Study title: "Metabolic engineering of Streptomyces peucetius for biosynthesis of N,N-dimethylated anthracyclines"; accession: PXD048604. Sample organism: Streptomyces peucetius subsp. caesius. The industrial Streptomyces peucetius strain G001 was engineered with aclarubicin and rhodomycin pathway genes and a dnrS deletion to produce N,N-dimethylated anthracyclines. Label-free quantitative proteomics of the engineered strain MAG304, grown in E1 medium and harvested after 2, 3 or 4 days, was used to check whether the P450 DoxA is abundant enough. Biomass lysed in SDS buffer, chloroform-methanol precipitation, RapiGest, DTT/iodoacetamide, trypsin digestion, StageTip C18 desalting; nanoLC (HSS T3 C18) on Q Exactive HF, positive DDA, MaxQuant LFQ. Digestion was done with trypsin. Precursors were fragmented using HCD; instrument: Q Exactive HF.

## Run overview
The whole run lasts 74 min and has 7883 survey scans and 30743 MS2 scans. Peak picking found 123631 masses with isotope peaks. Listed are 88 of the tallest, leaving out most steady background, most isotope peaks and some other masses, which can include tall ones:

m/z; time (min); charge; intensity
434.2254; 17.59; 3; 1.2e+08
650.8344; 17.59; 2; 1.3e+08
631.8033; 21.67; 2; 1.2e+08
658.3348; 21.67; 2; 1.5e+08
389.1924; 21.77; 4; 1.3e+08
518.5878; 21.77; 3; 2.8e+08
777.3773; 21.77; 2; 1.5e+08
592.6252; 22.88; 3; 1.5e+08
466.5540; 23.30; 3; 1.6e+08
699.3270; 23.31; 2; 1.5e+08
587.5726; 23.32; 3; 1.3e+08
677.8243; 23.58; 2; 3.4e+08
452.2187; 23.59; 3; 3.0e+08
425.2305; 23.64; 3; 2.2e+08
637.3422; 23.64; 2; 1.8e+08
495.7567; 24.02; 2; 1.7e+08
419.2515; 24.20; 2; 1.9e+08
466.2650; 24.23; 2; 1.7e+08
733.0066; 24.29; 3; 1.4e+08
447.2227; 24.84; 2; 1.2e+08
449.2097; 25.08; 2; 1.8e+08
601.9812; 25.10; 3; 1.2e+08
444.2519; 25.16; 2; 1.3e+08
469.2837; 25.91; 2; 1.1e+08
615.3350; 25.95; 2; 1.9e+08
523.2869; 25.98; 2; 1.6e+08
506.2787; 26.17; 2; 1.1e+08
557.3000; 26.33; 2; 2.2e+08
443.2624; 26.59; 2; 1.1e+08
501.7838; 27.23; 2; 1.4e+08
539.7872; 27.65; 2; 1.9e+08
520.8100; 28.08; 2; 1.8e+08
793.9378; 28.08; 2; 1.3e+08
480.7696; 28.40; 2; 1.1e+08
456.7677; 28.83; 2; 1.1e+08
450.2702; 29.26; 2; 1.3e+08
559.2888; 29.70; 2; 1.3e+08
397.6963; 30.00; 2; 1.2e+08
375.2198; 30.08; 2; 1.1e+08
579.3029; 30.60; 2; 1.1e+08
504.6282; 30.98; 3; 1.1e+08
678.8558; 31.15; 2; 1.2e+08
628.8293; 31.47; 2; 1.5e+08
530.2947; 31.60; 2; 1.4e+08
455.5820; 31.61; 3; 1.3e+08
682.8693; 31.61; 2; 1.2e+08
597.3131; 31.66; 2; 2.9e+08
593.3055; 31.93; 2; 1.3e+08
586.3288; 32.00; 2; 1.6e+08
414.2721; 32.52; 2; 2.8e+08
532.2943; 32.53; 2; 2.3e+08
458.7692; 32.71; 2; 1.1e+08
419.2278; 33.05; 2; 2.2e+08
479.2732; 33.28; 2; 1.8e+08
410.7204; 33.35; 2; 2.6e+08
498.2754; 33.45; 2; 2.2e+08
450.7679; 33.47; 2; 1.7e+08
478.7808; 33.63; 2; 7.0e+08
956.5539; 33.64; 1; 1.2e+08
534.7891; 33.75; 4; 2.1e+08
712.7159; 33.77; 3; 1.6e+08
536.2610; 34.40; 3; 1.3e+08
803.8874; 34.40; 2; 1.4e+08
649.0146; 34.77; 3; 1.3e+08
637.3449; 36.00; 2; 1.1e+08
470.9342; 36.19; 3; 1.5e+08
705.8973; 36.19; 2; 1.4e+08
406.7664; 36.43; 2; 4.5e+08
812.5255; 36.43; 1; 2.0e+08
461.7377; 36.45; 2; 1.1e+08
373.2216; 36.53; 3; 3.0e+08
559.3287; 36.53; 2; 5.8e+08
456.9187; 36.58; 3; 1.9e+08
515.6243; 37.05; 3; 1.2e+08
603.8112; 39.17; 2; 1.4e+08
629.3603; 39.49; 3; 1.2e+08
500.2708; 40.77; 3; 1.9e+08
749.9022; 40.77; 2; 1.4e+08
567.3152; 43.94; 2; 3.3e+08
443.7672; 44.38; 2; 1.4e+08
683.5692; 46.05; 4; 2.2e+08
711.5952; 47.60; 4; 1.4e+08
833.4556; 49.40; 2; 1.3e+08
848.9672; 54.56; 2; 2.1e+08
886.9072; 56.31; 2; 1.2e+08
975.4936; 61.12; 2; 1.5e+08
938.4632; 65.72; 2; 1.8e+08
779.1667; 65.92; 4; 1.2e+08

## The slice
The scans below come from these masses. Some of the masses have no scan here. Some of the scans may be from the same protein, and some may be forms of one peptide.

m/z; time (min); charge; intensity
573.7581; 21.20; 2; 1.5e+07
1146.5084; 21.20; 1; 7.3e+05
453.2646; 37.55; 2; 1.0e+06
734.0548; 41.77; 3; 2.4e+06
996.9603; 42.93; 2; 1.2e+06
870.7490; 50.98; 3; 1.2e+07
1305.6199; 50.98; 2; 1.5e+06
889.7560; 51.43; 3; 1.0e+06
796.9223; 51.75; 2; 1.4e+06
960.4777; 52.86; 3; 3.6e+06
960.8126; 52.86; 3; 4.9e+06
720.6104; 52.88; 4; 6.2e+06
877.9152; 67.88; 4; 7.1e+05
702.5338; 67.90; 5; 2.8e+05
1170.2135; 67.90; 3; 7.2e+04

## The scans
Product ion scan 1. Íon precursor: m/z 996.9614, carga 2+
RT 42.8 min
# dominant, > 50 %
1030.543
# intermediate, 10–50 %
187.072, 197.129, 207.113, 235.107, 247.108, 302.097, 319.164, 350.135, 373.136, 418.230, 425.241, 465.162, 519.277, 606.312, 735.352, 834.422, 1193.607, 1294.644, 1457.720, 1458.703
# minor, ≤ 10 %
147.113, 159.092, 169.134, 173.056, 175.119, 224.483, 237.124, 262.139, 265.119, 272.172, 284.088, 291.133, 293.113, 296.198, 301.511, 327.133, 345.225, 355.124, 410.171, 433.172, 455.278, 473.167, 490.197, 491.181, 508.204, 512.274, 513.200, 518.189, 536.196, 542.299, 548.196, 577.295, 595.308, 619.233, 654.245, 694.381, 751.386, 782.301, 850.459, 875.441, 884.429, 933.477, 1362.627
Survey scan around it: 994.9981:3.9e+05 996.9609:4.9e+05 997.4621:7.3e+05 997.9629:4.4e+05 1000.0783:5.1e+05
Marked peaks: 147.113: y1 +K, 262.139: y2 +D, 319.164: y3 +G, 418.230: y4 +V, 519.277: y5 +T, 606.312: y6 +S, 735.352: y7 +E, 834.422: y8 +V, 1030.543: y10 +PV, 1193.607: y11 +Y, 1294.644: y12 +T, 1457.720: y13 +Y, 235.107: b2 +YA, 350.135: b3 +D, 536.196: b5 +GE, 518.189: b5-18, 782.301: b7-18, 207.113: a2, 508.204: a5, 169.134: int(PV-28), 173.056: int(DG), 187.072: int(AD), 197.129: int(PV), 237.124: int(YT-28), 247.108: int(YT-18), 265.119: int(YT), 284.088: int(DGE-18), 293.113: int(EY), 296.198: int(PVV), 302.097: int(DGE), 373.136: int(ADGE), 425.241: int(PVVE), 465.162: int(DGEY), 512.274: int(PVVES)
Rank 1: YADGEYTYPVVESTVGDK, 0.99
Protein: Citrate synthase (OGH68_12335, A0ABY6I8L1)

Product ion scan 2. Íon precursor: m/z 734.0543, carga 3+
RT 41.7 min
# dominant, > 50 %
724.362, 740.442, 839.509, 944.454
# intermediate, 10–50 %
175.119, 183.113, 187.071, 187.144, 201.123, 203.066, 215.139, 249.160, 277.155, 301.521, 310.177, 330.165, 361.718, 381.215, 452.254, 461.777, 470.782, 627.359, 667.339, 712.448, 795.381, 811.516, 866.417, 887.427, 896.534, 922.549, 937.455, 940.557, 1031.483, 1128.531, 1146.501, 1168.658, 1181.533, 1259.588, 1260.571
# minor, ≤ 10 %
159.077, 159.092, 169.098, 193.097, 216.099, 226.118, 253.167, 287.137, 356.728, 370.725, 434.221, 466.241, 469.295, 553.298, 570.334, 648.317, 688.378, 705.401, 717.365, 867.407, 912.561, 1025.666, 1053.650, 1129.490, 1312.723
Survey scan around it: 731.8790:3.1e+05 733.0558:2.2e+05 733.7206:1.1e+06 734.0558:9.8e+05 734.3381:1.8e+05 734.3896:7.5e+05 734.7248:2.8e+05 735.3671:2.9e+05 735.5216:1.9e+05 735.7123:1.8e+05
Marked peaks: 310.177: y2 +YK, 381.215: y3 +A, 452.254: y4 +A, 553.298: y5 +T, 277.155: y5^2+, 667.339: y6 +N, 724.362: y7 +G, 887.427: y8 +Y, 944.454: y9 +G, 1031.483: y10 +S, 1146.501: y11 +D, 1259.588: y12 +L, 469.295: b4, 570.334: b5 +T, 627.359: b6 +G, 740.442: b7 +L, 370.725: b7^2+, 839.509: b8 +V, 940.557: b9 +T, 470.782: b9^2+, 1053.650: b10 +L, 1168.658: b11 +D, 1312.723: b13 +SG, 1129.490: y11-17, 253.167: b2-17, 361.718: b7-18^2+, 922.549: b9-18, 461.777: b9-18^2+, 712.448: a7, 811.516: a8, 912.561: a9, 159.077: int(TG), 183.113: int(VT-18), 187.144: int(TL-28), 201.123: int(VT), 203.066: int(DS), 215.139: int(TL), 216.099: int(NT), 287.137: int(QTG), 330.165: int(TLD)
Rank 1: LRAQTGLVTLDSGYGNTAAYK as its M+1 isotope, 0.99
Protein: Citrate synthase (OGH68_12335, A0ABY6I8L1)

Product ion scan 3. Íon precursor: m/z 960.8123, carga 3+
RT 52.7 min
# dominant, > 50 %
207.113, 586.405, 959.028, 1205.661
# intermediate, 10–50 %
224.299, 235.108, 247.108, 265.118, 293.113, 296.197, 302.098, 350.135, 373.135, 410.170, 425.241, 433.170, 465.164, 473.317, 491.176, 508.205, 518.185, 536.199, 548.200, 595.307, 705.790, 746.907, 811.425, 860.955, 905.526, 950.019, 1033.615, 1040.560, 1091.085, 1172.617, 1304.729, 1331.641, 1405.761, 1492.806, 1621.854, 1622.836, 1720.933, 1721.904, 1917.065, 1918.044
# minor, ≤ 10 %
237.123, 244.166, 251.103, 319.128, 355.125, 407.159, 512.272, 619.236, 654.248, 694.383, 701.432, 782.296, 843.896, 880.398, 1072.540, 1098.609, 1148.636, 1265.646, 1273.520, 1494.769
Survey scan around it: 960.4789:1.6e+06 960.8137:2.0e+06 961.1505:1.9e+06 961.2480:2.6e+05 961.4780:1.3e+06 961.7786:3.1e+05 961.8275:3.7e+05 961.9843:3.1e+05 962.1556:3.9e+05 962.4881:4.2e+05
Marked peaks: 473.317: y4, 586.405: y5 +I, 701.432: y6 +D, 905.526: y8 +GF, 1033.615: y9 +K, 1148.636: y10 +D, 1205.661: y11 +G, 1304.729: y12 +V, 1405.761: y13 +T, 1492.806: y14 +S, 746.907: y14^2+, 1621.854: y15 +E, 811.425: y15^2+, 1720.933: y16 +V, 860.955: y16^2+, 1917.065: y18 +PV, 959.028: y18^2+, 1040.560: y19^2+ +Y, 1091.085: y20^2+ +T, 1172.617: y21^2+ +Y, 1265.646: y23^2+ +GE, 235.108: b2 +YA, 350.135: b3 +D, 407.159: b4 +G, 536.199: b5 +E, 694.383: y13-18^2+, 950.019: y18-18^2+, 518.185: b5-18, 782.296: b7-18, 207.113: a2, 508.205: a5, 237.123: int(YT-28), 247.108: int(YT-18), 265.118: int(YT), 293.113: int(EY), 296.197: int(PVV), 302.098: int(DGE), 373.135: int(ADGE), 425.241: int(PVVE), 465.164: int(DGEY), 512.272: int(PVVES)
Rank 1: YADGEYTYPVVESTVGDKGFDIGKLR as its M+1 isotope, 0.99
Protein: Citrate synthase (OGH68_12335, A0ABY6I8L1)

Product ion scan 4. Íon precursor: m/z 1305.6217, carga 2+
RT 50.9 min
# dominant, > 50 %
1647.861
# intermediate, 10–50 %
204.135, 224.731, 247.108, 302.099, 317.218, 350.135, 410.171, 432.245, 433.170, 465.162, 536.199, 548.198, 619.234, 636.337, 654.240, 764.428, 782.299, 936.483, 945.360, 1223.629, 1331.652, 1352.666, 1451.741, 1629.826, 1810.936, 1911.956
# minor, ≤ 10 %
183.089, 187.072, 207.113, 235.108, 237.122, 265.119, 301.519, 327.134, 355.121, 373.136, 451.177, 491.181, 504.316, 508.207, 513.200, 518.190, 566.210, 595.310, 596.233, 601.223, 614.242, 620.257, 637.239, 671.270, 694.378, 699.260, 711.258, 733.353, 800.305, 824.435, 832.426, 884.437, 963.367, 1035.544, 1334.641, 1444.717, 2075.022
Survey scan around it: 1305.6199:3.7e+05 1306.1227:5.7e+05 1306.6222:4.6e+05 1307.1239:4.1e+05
Against scan 1, the neutral mass is about 617.32 Da heavier. Recurring here: scan 1's b2, b3 and b5. Moved by the same mass: that scan's y1 to 764.428 (y7 here), y3 to 936.483 (y9 here), y4 to 1035.544 (y10 here), y6 to 1223.629 (y12 here), y7 to 1352.666 (y13 here).
Marked peaks: 204.135: y2 +GK, 317.218: y3 +I, 432.245: y4 +D, 636.337: y6 +GF, 764.428: y7 +K, 936.483: y9 +GD, 1035.544: y10 +V, 1223.629: y12 +ST, 1352.666: y13 +E, 1451.741: y14 +V, 1647.861: y16 +PV, 824.435: y16^2+, 1810.936: y17 +Y, 1911.956: y18 +T, 2075.022: y19 +Y, 235.108: b2 +YA, 350.135: b3 +D, 536.199: b5 +GE, 699.260: b6 +Y, 800.305: b7 +T, 963.367: b8 +Y, 1334.641: y13-18, 1629.826: y16-18, 518.190: b5-18, 782.299: b7-18, 945.360: b8-18, 207.113: a2, 508.207: a5, 671.270: a6, 187.072: int(AD), 237.122: int(YT-28), 247.108: int(YT-18), 265.119: int(YT), 302.099: int(DGE), 373.136: int(ADGE), 465.162: int(DGEY)
Rank 1: YADGEYTYPVVESTVGDKGFDIGK, 0.99
Protein: Citrate synthase (OGH68_12335, A0ABY6I8L1)

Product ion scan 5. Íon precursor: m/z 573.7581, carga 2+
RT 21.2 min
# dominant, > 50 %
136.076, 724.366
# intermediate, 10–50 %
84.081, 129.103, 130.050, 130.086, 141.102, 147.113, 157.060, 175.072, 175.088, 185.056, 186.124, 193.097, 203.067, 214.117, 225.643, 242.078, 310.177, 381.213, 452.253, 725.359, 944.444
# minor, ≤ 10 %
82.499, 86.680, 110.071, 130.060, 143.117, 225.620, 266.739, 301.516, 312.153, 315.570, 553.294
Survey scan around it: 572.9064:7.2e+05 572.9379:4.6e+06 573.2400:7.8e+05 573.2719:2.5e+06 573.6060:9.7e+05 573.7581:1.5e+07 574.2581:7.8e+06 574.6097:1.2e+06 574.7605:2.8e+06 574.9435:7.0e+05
Marked peaks: 147.113: y1 +K, 310.177: y2 +Y, 381.213: y3 +A, 452.253: y4 +A, 553.294: y5 +T, 724.366: y7 +GN, 944.444: y9 +GY, 203.067: b2 +DS, 129.103: y1-18, 130.086: y1-17, 185.056: b2-18, 242.078: b3-18, 175.072: a2, 84.081: Imm-K-17, 136.076: Imm-Y
Rank 1: DSGYGNTAAYK, 0.99
Protein: Citrate synthase (OGH68_12335, A0ABY6I8L1)

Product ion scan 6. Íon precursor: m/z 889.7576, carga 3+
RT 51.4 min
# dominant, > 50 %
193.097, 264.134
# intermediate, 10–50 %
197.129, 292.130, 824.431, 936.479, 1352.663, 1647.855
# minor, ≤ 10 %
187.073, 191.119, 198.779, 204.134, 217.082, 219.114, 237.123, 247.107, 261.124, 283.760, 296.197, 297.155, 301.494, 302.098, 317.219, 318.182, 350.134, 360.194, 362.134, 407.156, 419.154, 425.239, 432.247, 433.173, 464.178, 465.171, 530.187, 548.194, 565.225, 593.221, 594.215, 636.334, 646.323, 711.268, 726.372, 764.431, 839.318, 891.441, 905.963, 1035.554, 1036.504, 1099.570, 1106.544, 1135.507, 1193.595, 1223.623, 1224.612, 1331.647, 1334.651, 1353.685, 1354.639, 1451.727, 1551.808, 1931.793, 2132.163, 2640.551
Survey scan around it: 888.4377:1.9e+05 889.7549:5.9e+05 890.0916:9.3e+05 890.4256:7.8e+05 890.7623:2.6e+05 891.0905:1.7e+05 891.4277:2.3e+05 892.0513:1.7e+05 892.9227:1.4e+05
Against scan 4, this peptide measures about 57.02 Da heavier. The peaks in common include that scan's y7, y9, y10, y12, y13, y14, y16 and y16^2+. Shifted by that mass: that scan's b2 to 292.130, b3 to 407.156, b5 to 593.221.
Marked peaks: 204.134: y2 +GK, 317.219: y3 +I, 432.247: y4 +D, 636.334: y6 +GF, 764.431: y7 +K, 936.479: y9 +GD, 1035.554: y10 +V, 1223.623: y12 +ST, 1352.663: y13 +E, 1451.727: y14 +V, 726.372: y14^2+, 1647.855: y16 +PV, 824.431: y16^2+, 905.963: y17^2+ +Y, 292.130: b2 +[Carbamidomethyl]-YA, 407.156: b3 +D, 464.178: b4 +G, 593.221: b5 +E, 1334.651: y13-18, 839.318: b7-18, 193.097: a1, 264.134: a2, 565.225: a5, 187.073: int(AD), 197.129: int(PV), 217.082: int(ES), 261.124: int(YP), 296.197: int(PVV), 302.098: int(DGE), 350.134: int(GEY), 360.194: int(YPV), 425.239: int(PVVE)
Rank 1: [Carbamidomethyl]-YADGEYTYPVVESTVGDKGFDIGK, 0.70
Protein: Citrate synthase (OGH68_12335, A0ABY6I8L1), if the peptide is right

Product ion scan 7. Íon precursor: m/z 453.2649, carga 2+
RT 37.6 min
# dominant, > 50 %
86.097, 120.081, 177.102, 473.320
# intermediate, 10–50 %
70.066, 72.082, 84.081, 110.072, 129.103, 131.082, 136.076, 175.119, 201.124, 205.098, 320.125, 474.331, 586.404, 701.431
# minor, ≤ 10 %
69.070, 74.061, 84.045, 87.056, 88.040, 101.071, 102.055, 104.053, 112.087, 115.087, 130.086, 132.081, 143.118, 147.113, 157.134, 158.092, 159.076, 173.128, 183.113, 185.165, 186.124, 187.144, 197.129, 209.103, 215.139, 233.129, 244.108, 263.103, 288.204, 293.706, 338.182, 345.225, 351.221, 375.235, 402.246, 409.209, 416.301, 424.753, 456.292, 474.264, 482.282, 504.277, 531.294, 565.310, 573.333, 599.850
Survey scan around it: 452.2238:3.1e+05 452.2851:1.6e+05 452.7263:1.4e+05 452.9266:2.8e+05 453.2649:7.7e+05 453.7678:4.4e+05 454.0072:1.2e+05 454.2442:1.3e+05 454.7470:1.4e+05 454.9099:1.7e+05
Marked peaks: 175.119: y1 +R, 288.204: y2 +L, 416.301: y3 +K, 473.320: y4 +G, 586.404: y5 +I, 293.706: y5^2+, 701.431: y6 +D, 351.221: y6^2+, 424.753: y7^2+ +F, 205.098: b2 +GF, 320.125: b3 +D, 158.092: y1-17, 456.292: y4-17, 177.102: a2, 186.124: int(GK), 263.103: int(FD), 84.081: Imm-K-17, 86.097: Imm-L/I, 88.040: Imm-D, 112.087: Imm-R-17, 120.081: Imm-F
Rank 1: GFDIGKLR, 0.99
Protein: Citrate synthase (OGH68_12335, A0ABY6I8L1)

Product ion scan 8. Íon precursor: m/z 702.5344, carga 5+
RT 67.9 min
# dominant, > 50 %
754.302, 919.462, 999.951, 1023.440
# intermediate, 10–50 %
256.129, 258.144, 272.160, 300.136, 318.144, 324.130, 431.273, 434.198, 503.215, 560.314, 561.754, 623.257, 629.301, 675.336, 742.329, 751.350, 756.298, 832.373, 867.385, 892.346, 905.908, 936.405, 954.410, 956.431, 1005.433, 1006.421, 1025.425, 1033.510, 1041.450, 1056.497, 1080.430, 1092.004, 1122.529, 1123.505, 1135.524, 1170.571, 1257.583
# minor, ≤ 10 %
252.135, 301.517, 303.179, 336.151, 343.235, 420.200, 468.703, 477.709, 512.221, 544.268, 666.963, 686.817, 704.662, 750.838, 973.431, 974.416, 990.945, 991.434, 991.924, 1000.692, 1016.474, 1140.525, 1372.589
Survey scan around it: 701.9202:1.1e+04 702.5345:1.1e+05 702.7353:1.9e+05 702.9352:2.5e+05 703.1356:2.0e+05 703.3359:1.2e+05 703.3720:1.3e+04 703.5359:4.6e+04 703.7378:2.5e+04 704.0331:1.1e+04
Marked peaks: 303.179: y2 +QR, 431.273: y3 +K, 560.314: y4 +E, 675.336: y5 +D, 919.462: y7 +PF, 1033.510: y8 +N, 1170.571: y9 +H, 1257.583: y10 +S, 629.301: y10^2+, 686.817: y11^2+ +D, 750.838: y12^2+ +Q, 832.373: y13^2+ +Y, 905.908: y14^2+ +F, 956.431: y15^2+ +T, 999.951: y16^2+ +S, 666.963: y16^3+, 1056.497: y17^2+ +L, 704.662: y17^3+, 1092.004: y18^2+ +A, 1135.524: y19^2+ +S, 324.130: b3 +DAH, 623.257: b6 +PMA, 754.302: b7 +M, 867.385: b8 +L, 434.198: b8^2+, 954.410: b9 +S, 477.709: b9^2+, 1041.450: b10 +S, 1140.525: b11 +V, 1016.474: y8-17, 742.329: y12-17^2+, 990.945: y16-18^2+, 991.434: y16-17^2+, 936.405: b9-18, 468.703: b9-18^2+, 1023.440: b10-18, 512.221: b10-18^2+, 1122.529: b11-18, 561.754: b11-18^2+, 258.144: int(EK), 272.160: int(SAL), 300.136: int(PMA)
Rank 1: DAHPMAMLSSVVSALSTFYQDSHNPFDEKQR, 0.99
Protein: Citrate synthase (OGH68_12335, A0ABY6I8L1)

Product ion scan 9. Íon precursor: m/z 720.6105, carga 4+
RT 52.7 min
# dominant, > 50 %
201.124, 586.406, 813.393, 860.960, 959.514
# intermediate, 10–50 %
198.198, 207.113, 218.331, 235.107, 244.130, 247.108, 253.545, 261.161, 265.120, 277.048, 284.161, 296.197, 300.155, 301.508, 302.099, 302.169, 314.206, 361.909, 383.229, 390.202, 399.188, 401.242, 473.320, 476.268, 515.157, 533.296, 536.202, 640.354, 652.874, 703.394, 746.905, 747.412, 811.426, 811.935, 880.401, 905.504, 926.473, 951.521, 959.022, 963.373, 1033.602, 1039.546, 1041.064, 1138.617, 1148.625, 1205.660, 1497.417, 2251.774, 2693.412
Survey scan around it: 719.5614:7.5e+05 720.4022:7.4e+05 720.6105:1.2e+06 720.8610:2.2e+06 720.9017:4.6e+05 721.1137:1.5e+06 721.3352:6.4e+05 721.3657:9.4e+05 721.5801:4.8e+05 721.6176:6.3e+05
Relative to scan 4, the neutral mass is about 269.18 Da heavier. The peaks in common include that scan's b2, b5 and b8. Moved by the same mass: scan 4's y2 to 473.320 (y4 here), y3 to 586.406 (y5 here), y6 to 905.504 (y8 here), y7 to 1033.602 (y9 here), y9 to 1205.660 (y11 here).
Marked peaks: 473.320: y4, 586.406: y5 +I, 905.504: y8 +GFD, 1033.602: y9 +K, 1148.625: y10 +D, 1205.660: y11 +G, 652.874: y12^2+ +V, 703.394: y13^2+ +T, 746.905: y14^2+ +S, 811.426: y15^2+ +E, 860.960: y16^2+ +V, 959.022: y18^2+ +PV, 235.107: b2 +YA, 536.202: b5 +DGE, 963.373: b8 +YTY, 207.113: a2, 296.197: int(PVV), 302.099: int(DGE), 747.412: y14^2+ isotope, 811.935: y15^2+ isotope
Rank 1: YADGEYTYPVVESTVGDKGFDIGKLR, 0.99
Protein: Citrate synthase (OGH68_12335, A0ABY6I8L1)
Apparently also in the isolation window: SITVIIPSYGYAR, charge 2, m/z 720.40; its peaks: 201.124: b2, 302.169: b3, 926.473: y8, 1039.546: y9, 1138.617: y10

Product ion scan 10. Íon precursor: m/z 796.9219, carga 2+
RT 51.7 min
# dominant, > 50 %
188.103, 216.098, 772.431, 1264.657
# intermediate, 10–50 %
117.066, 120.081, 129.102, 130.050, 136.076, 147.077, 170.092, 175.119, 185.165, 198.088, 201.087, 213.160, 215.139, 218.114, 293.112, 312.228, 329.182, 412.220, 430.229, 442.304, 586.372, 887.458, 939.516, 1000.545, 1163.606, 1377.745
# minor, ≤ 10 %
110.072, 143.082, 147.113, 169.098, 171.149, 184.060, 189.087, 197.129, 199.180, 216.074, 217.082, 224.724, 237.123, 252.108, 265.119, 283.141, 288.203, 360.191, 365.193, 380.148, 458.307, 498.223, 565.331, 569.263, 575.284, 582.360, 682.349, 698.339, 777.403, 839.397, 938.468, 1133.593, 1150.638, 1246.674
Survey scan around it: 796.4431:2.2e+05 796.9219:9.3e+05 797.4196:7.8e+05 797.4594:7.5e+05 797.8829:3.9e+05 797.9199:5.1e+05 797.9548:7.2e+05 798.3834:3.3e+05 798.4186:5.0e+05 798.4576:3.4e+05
Marked peaks: 175.119: y1 +R, 288.203: y2 +L, 458.307: y4 +GI, 586.372: y5 +Q, 772.431: y7 +GE, 887.458: y8 +D, 1000.545: y9 +L, 1163.606: y10 +Y, 1264.657: y11 +T, 1377.745: y12 +I, 216.098: b2 +[Carbamidomethyl]-SA, 329.182: b3 +I, 430.229: b4 +T, 198.088: b2-18, 412.220: b4-18, 575.284: b5-18, 117.066: a1, 188.103: a2, 197.129: int(IT-18), 215.139: int(IT), 237.123: int(TY-28), 265.119: int(TY), 136.076: Imm-Y
Rank 1: [Carbamidomethyl]-SAITYLDGEQGILR, 0.70
Protein: Citrate synthase (OGH68_12335, A0ABY6I8L1), if the peptide is right

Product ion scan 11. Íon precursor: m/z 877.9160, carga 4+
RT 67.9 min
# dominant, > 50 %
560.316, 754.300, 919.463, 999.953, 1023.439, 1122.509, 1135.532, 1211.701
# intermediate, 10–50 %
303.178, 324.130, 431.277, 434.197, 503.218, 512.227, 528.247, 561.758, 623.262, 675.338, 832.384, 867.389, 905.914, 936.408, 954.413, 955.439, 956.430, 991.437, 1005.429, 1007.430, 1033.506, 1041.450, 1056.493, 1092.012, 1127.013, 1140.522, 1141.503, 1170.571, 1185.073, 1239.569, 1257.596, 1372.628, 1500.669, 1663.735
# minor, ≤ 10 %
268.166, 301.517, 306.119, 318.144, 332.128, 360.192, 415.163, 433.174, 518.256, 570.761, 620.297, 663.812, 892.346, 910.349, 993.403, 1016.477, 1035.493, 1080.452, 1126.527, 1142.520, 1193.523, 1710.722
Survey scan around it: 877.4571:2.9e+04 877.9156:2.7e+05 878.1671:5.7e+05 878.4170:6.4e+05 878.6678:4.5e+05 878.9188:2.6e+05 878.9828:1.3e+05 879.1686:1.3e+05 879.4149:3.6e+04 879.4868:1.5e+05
The same neutral mass as scan 8, in a different charge state and at about the same time. Recurring here: that scan's y10, y13^2+, y14^2+, y15^2+, y16^2+, y17^2+, y18^2+ and y19^2+.
Marked peaks: 303.178: y2 +QR, 431.277: y3 +K, 560.316: y4 +E, 675.338: y5 +D, 919.463: y7 +PF, 1033.506: y8 +N, 1170.571: y9 +H, 1257.596: y10 +S, 1372.628: y11 +D, 1500.669: y12 +Q, 1663.735: y13 +Y, 832.384: y13^2+, 905.914: y14^2+ +F, 956.430: y15^2+ +T, 999.953: y16^2+ +S, 1056.493: y17^2+ +L, 1092.012: y18^2+ +A, 1135.532: y19^2+ +S, 1185.073: y20^2+ +V, 324.130: b3 +DAH, 623.262: b6 +PMA, 754.300: b7 +M, 867.389: b8 +L, 434.197: b8^2+, 954.413: b9 +S, 1041.450: b10 +S, 1140.522: b11 +V, 570.761: b11^2+, 1239.569: b12 +V, 620.297: b12^2+, 663.812: b13^2+ +S, 1126.527: b21^2+, 1016.477: y8-17, 991.437: y16-17^2+, 1127.013: y19-17^2+, 306.119: b3-18, 936.408: b9-18, 1023.439: b10-18, 512.227: b10-18^2+, 1122.509: b11-18, 561.758: b11-18^2+
Rank 1: DAHPMAMLSSVVSALSTFYQDSHNPFDEKQR, 0.99
Protein: Citrate synthase (OGH68_12335, A0ABY6I8L1)

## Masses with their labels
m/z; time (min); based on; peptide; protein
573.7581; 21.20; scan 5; DSGYGNTAAYK; Citrate synthase (A0ABY6I8L1)
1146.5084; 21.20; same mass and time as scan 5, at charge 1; DSGYGNTAAYK; Citrate synthase (A0ABY6I8L1)
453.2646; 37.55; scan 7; GFDIGKLR; Citrate synthase (A0ABY6I8L1)
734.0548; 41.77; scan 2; LRAQTGLVTLDSGYGNTAAYK as its M+1 isotope; Citrate synthase (A0ABY6I8L1)
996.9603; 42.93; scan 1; YADGEYTYPVVESTVGDK; Citrate synthase (A0ABY6I8L1)
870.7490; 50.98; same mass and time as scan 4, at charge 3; YADGEYTYPVVESTVGDKGFDIGK; Citrate synthase (A0ABY6I8L1)
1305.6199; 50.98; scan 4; YADGEYTYPVVESTVGDKGFDIGK; Citrate synthase (A0ABY6I8L1)
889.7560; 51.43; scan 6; [Carbamidomethyl]-YADGEYTYPVVESTVGDKGFDIGK (uncertain); Citrate synthase (A0ABY6I8L1), if the peptide is right
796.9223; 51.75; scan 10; [Carbamidomethyl]-SAITYLDGEQGILR (uncertain); Citrate synthase (A0ABY6I8L1), if the peptide is right
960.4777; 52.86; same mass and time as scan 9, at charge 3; YADGEYTYPVVESTVGDKGFDIGKLR; Citrate synthase (A0ABY6I8L1)
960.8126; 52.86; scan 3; YADGEYTYPVVESTVGDKGFDIGKLR as its M+1 isotope; Citrate synthase (A0ABY6I8L1)
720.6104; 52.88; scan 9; YADGEYTYPVVESTVGDKGFDIGKLR; Citrate synthase (A0ABY6I8L1)
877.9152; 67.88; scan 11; DAHPMAMLSSVVSALSTFYQDSHNPFDEKQR; Citrate synthase (A0ABY6I8L1)
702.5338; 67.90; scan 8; DAHPMAMLSSVVSALSTFYQDSHNPFDEKQR; Citrate synthase (A0ABY6I8L1)
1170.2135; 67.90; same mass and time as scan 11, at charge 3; DAHPMAMLSSVVSALSTFYQDSHNPFDEKQR; Citrate synthase (A0ABY6I8L1)

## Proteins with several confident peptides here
- Scans 1, 2, 3, 4, 5, 7, 8, 9 and 11: 7 peptides of Citrate synthase (OGH68_12335, A0ABY6I8L1). These scans cover residues 10-54 and 128-158 of its 429 residues. Scans 6 and 10 may belong here too.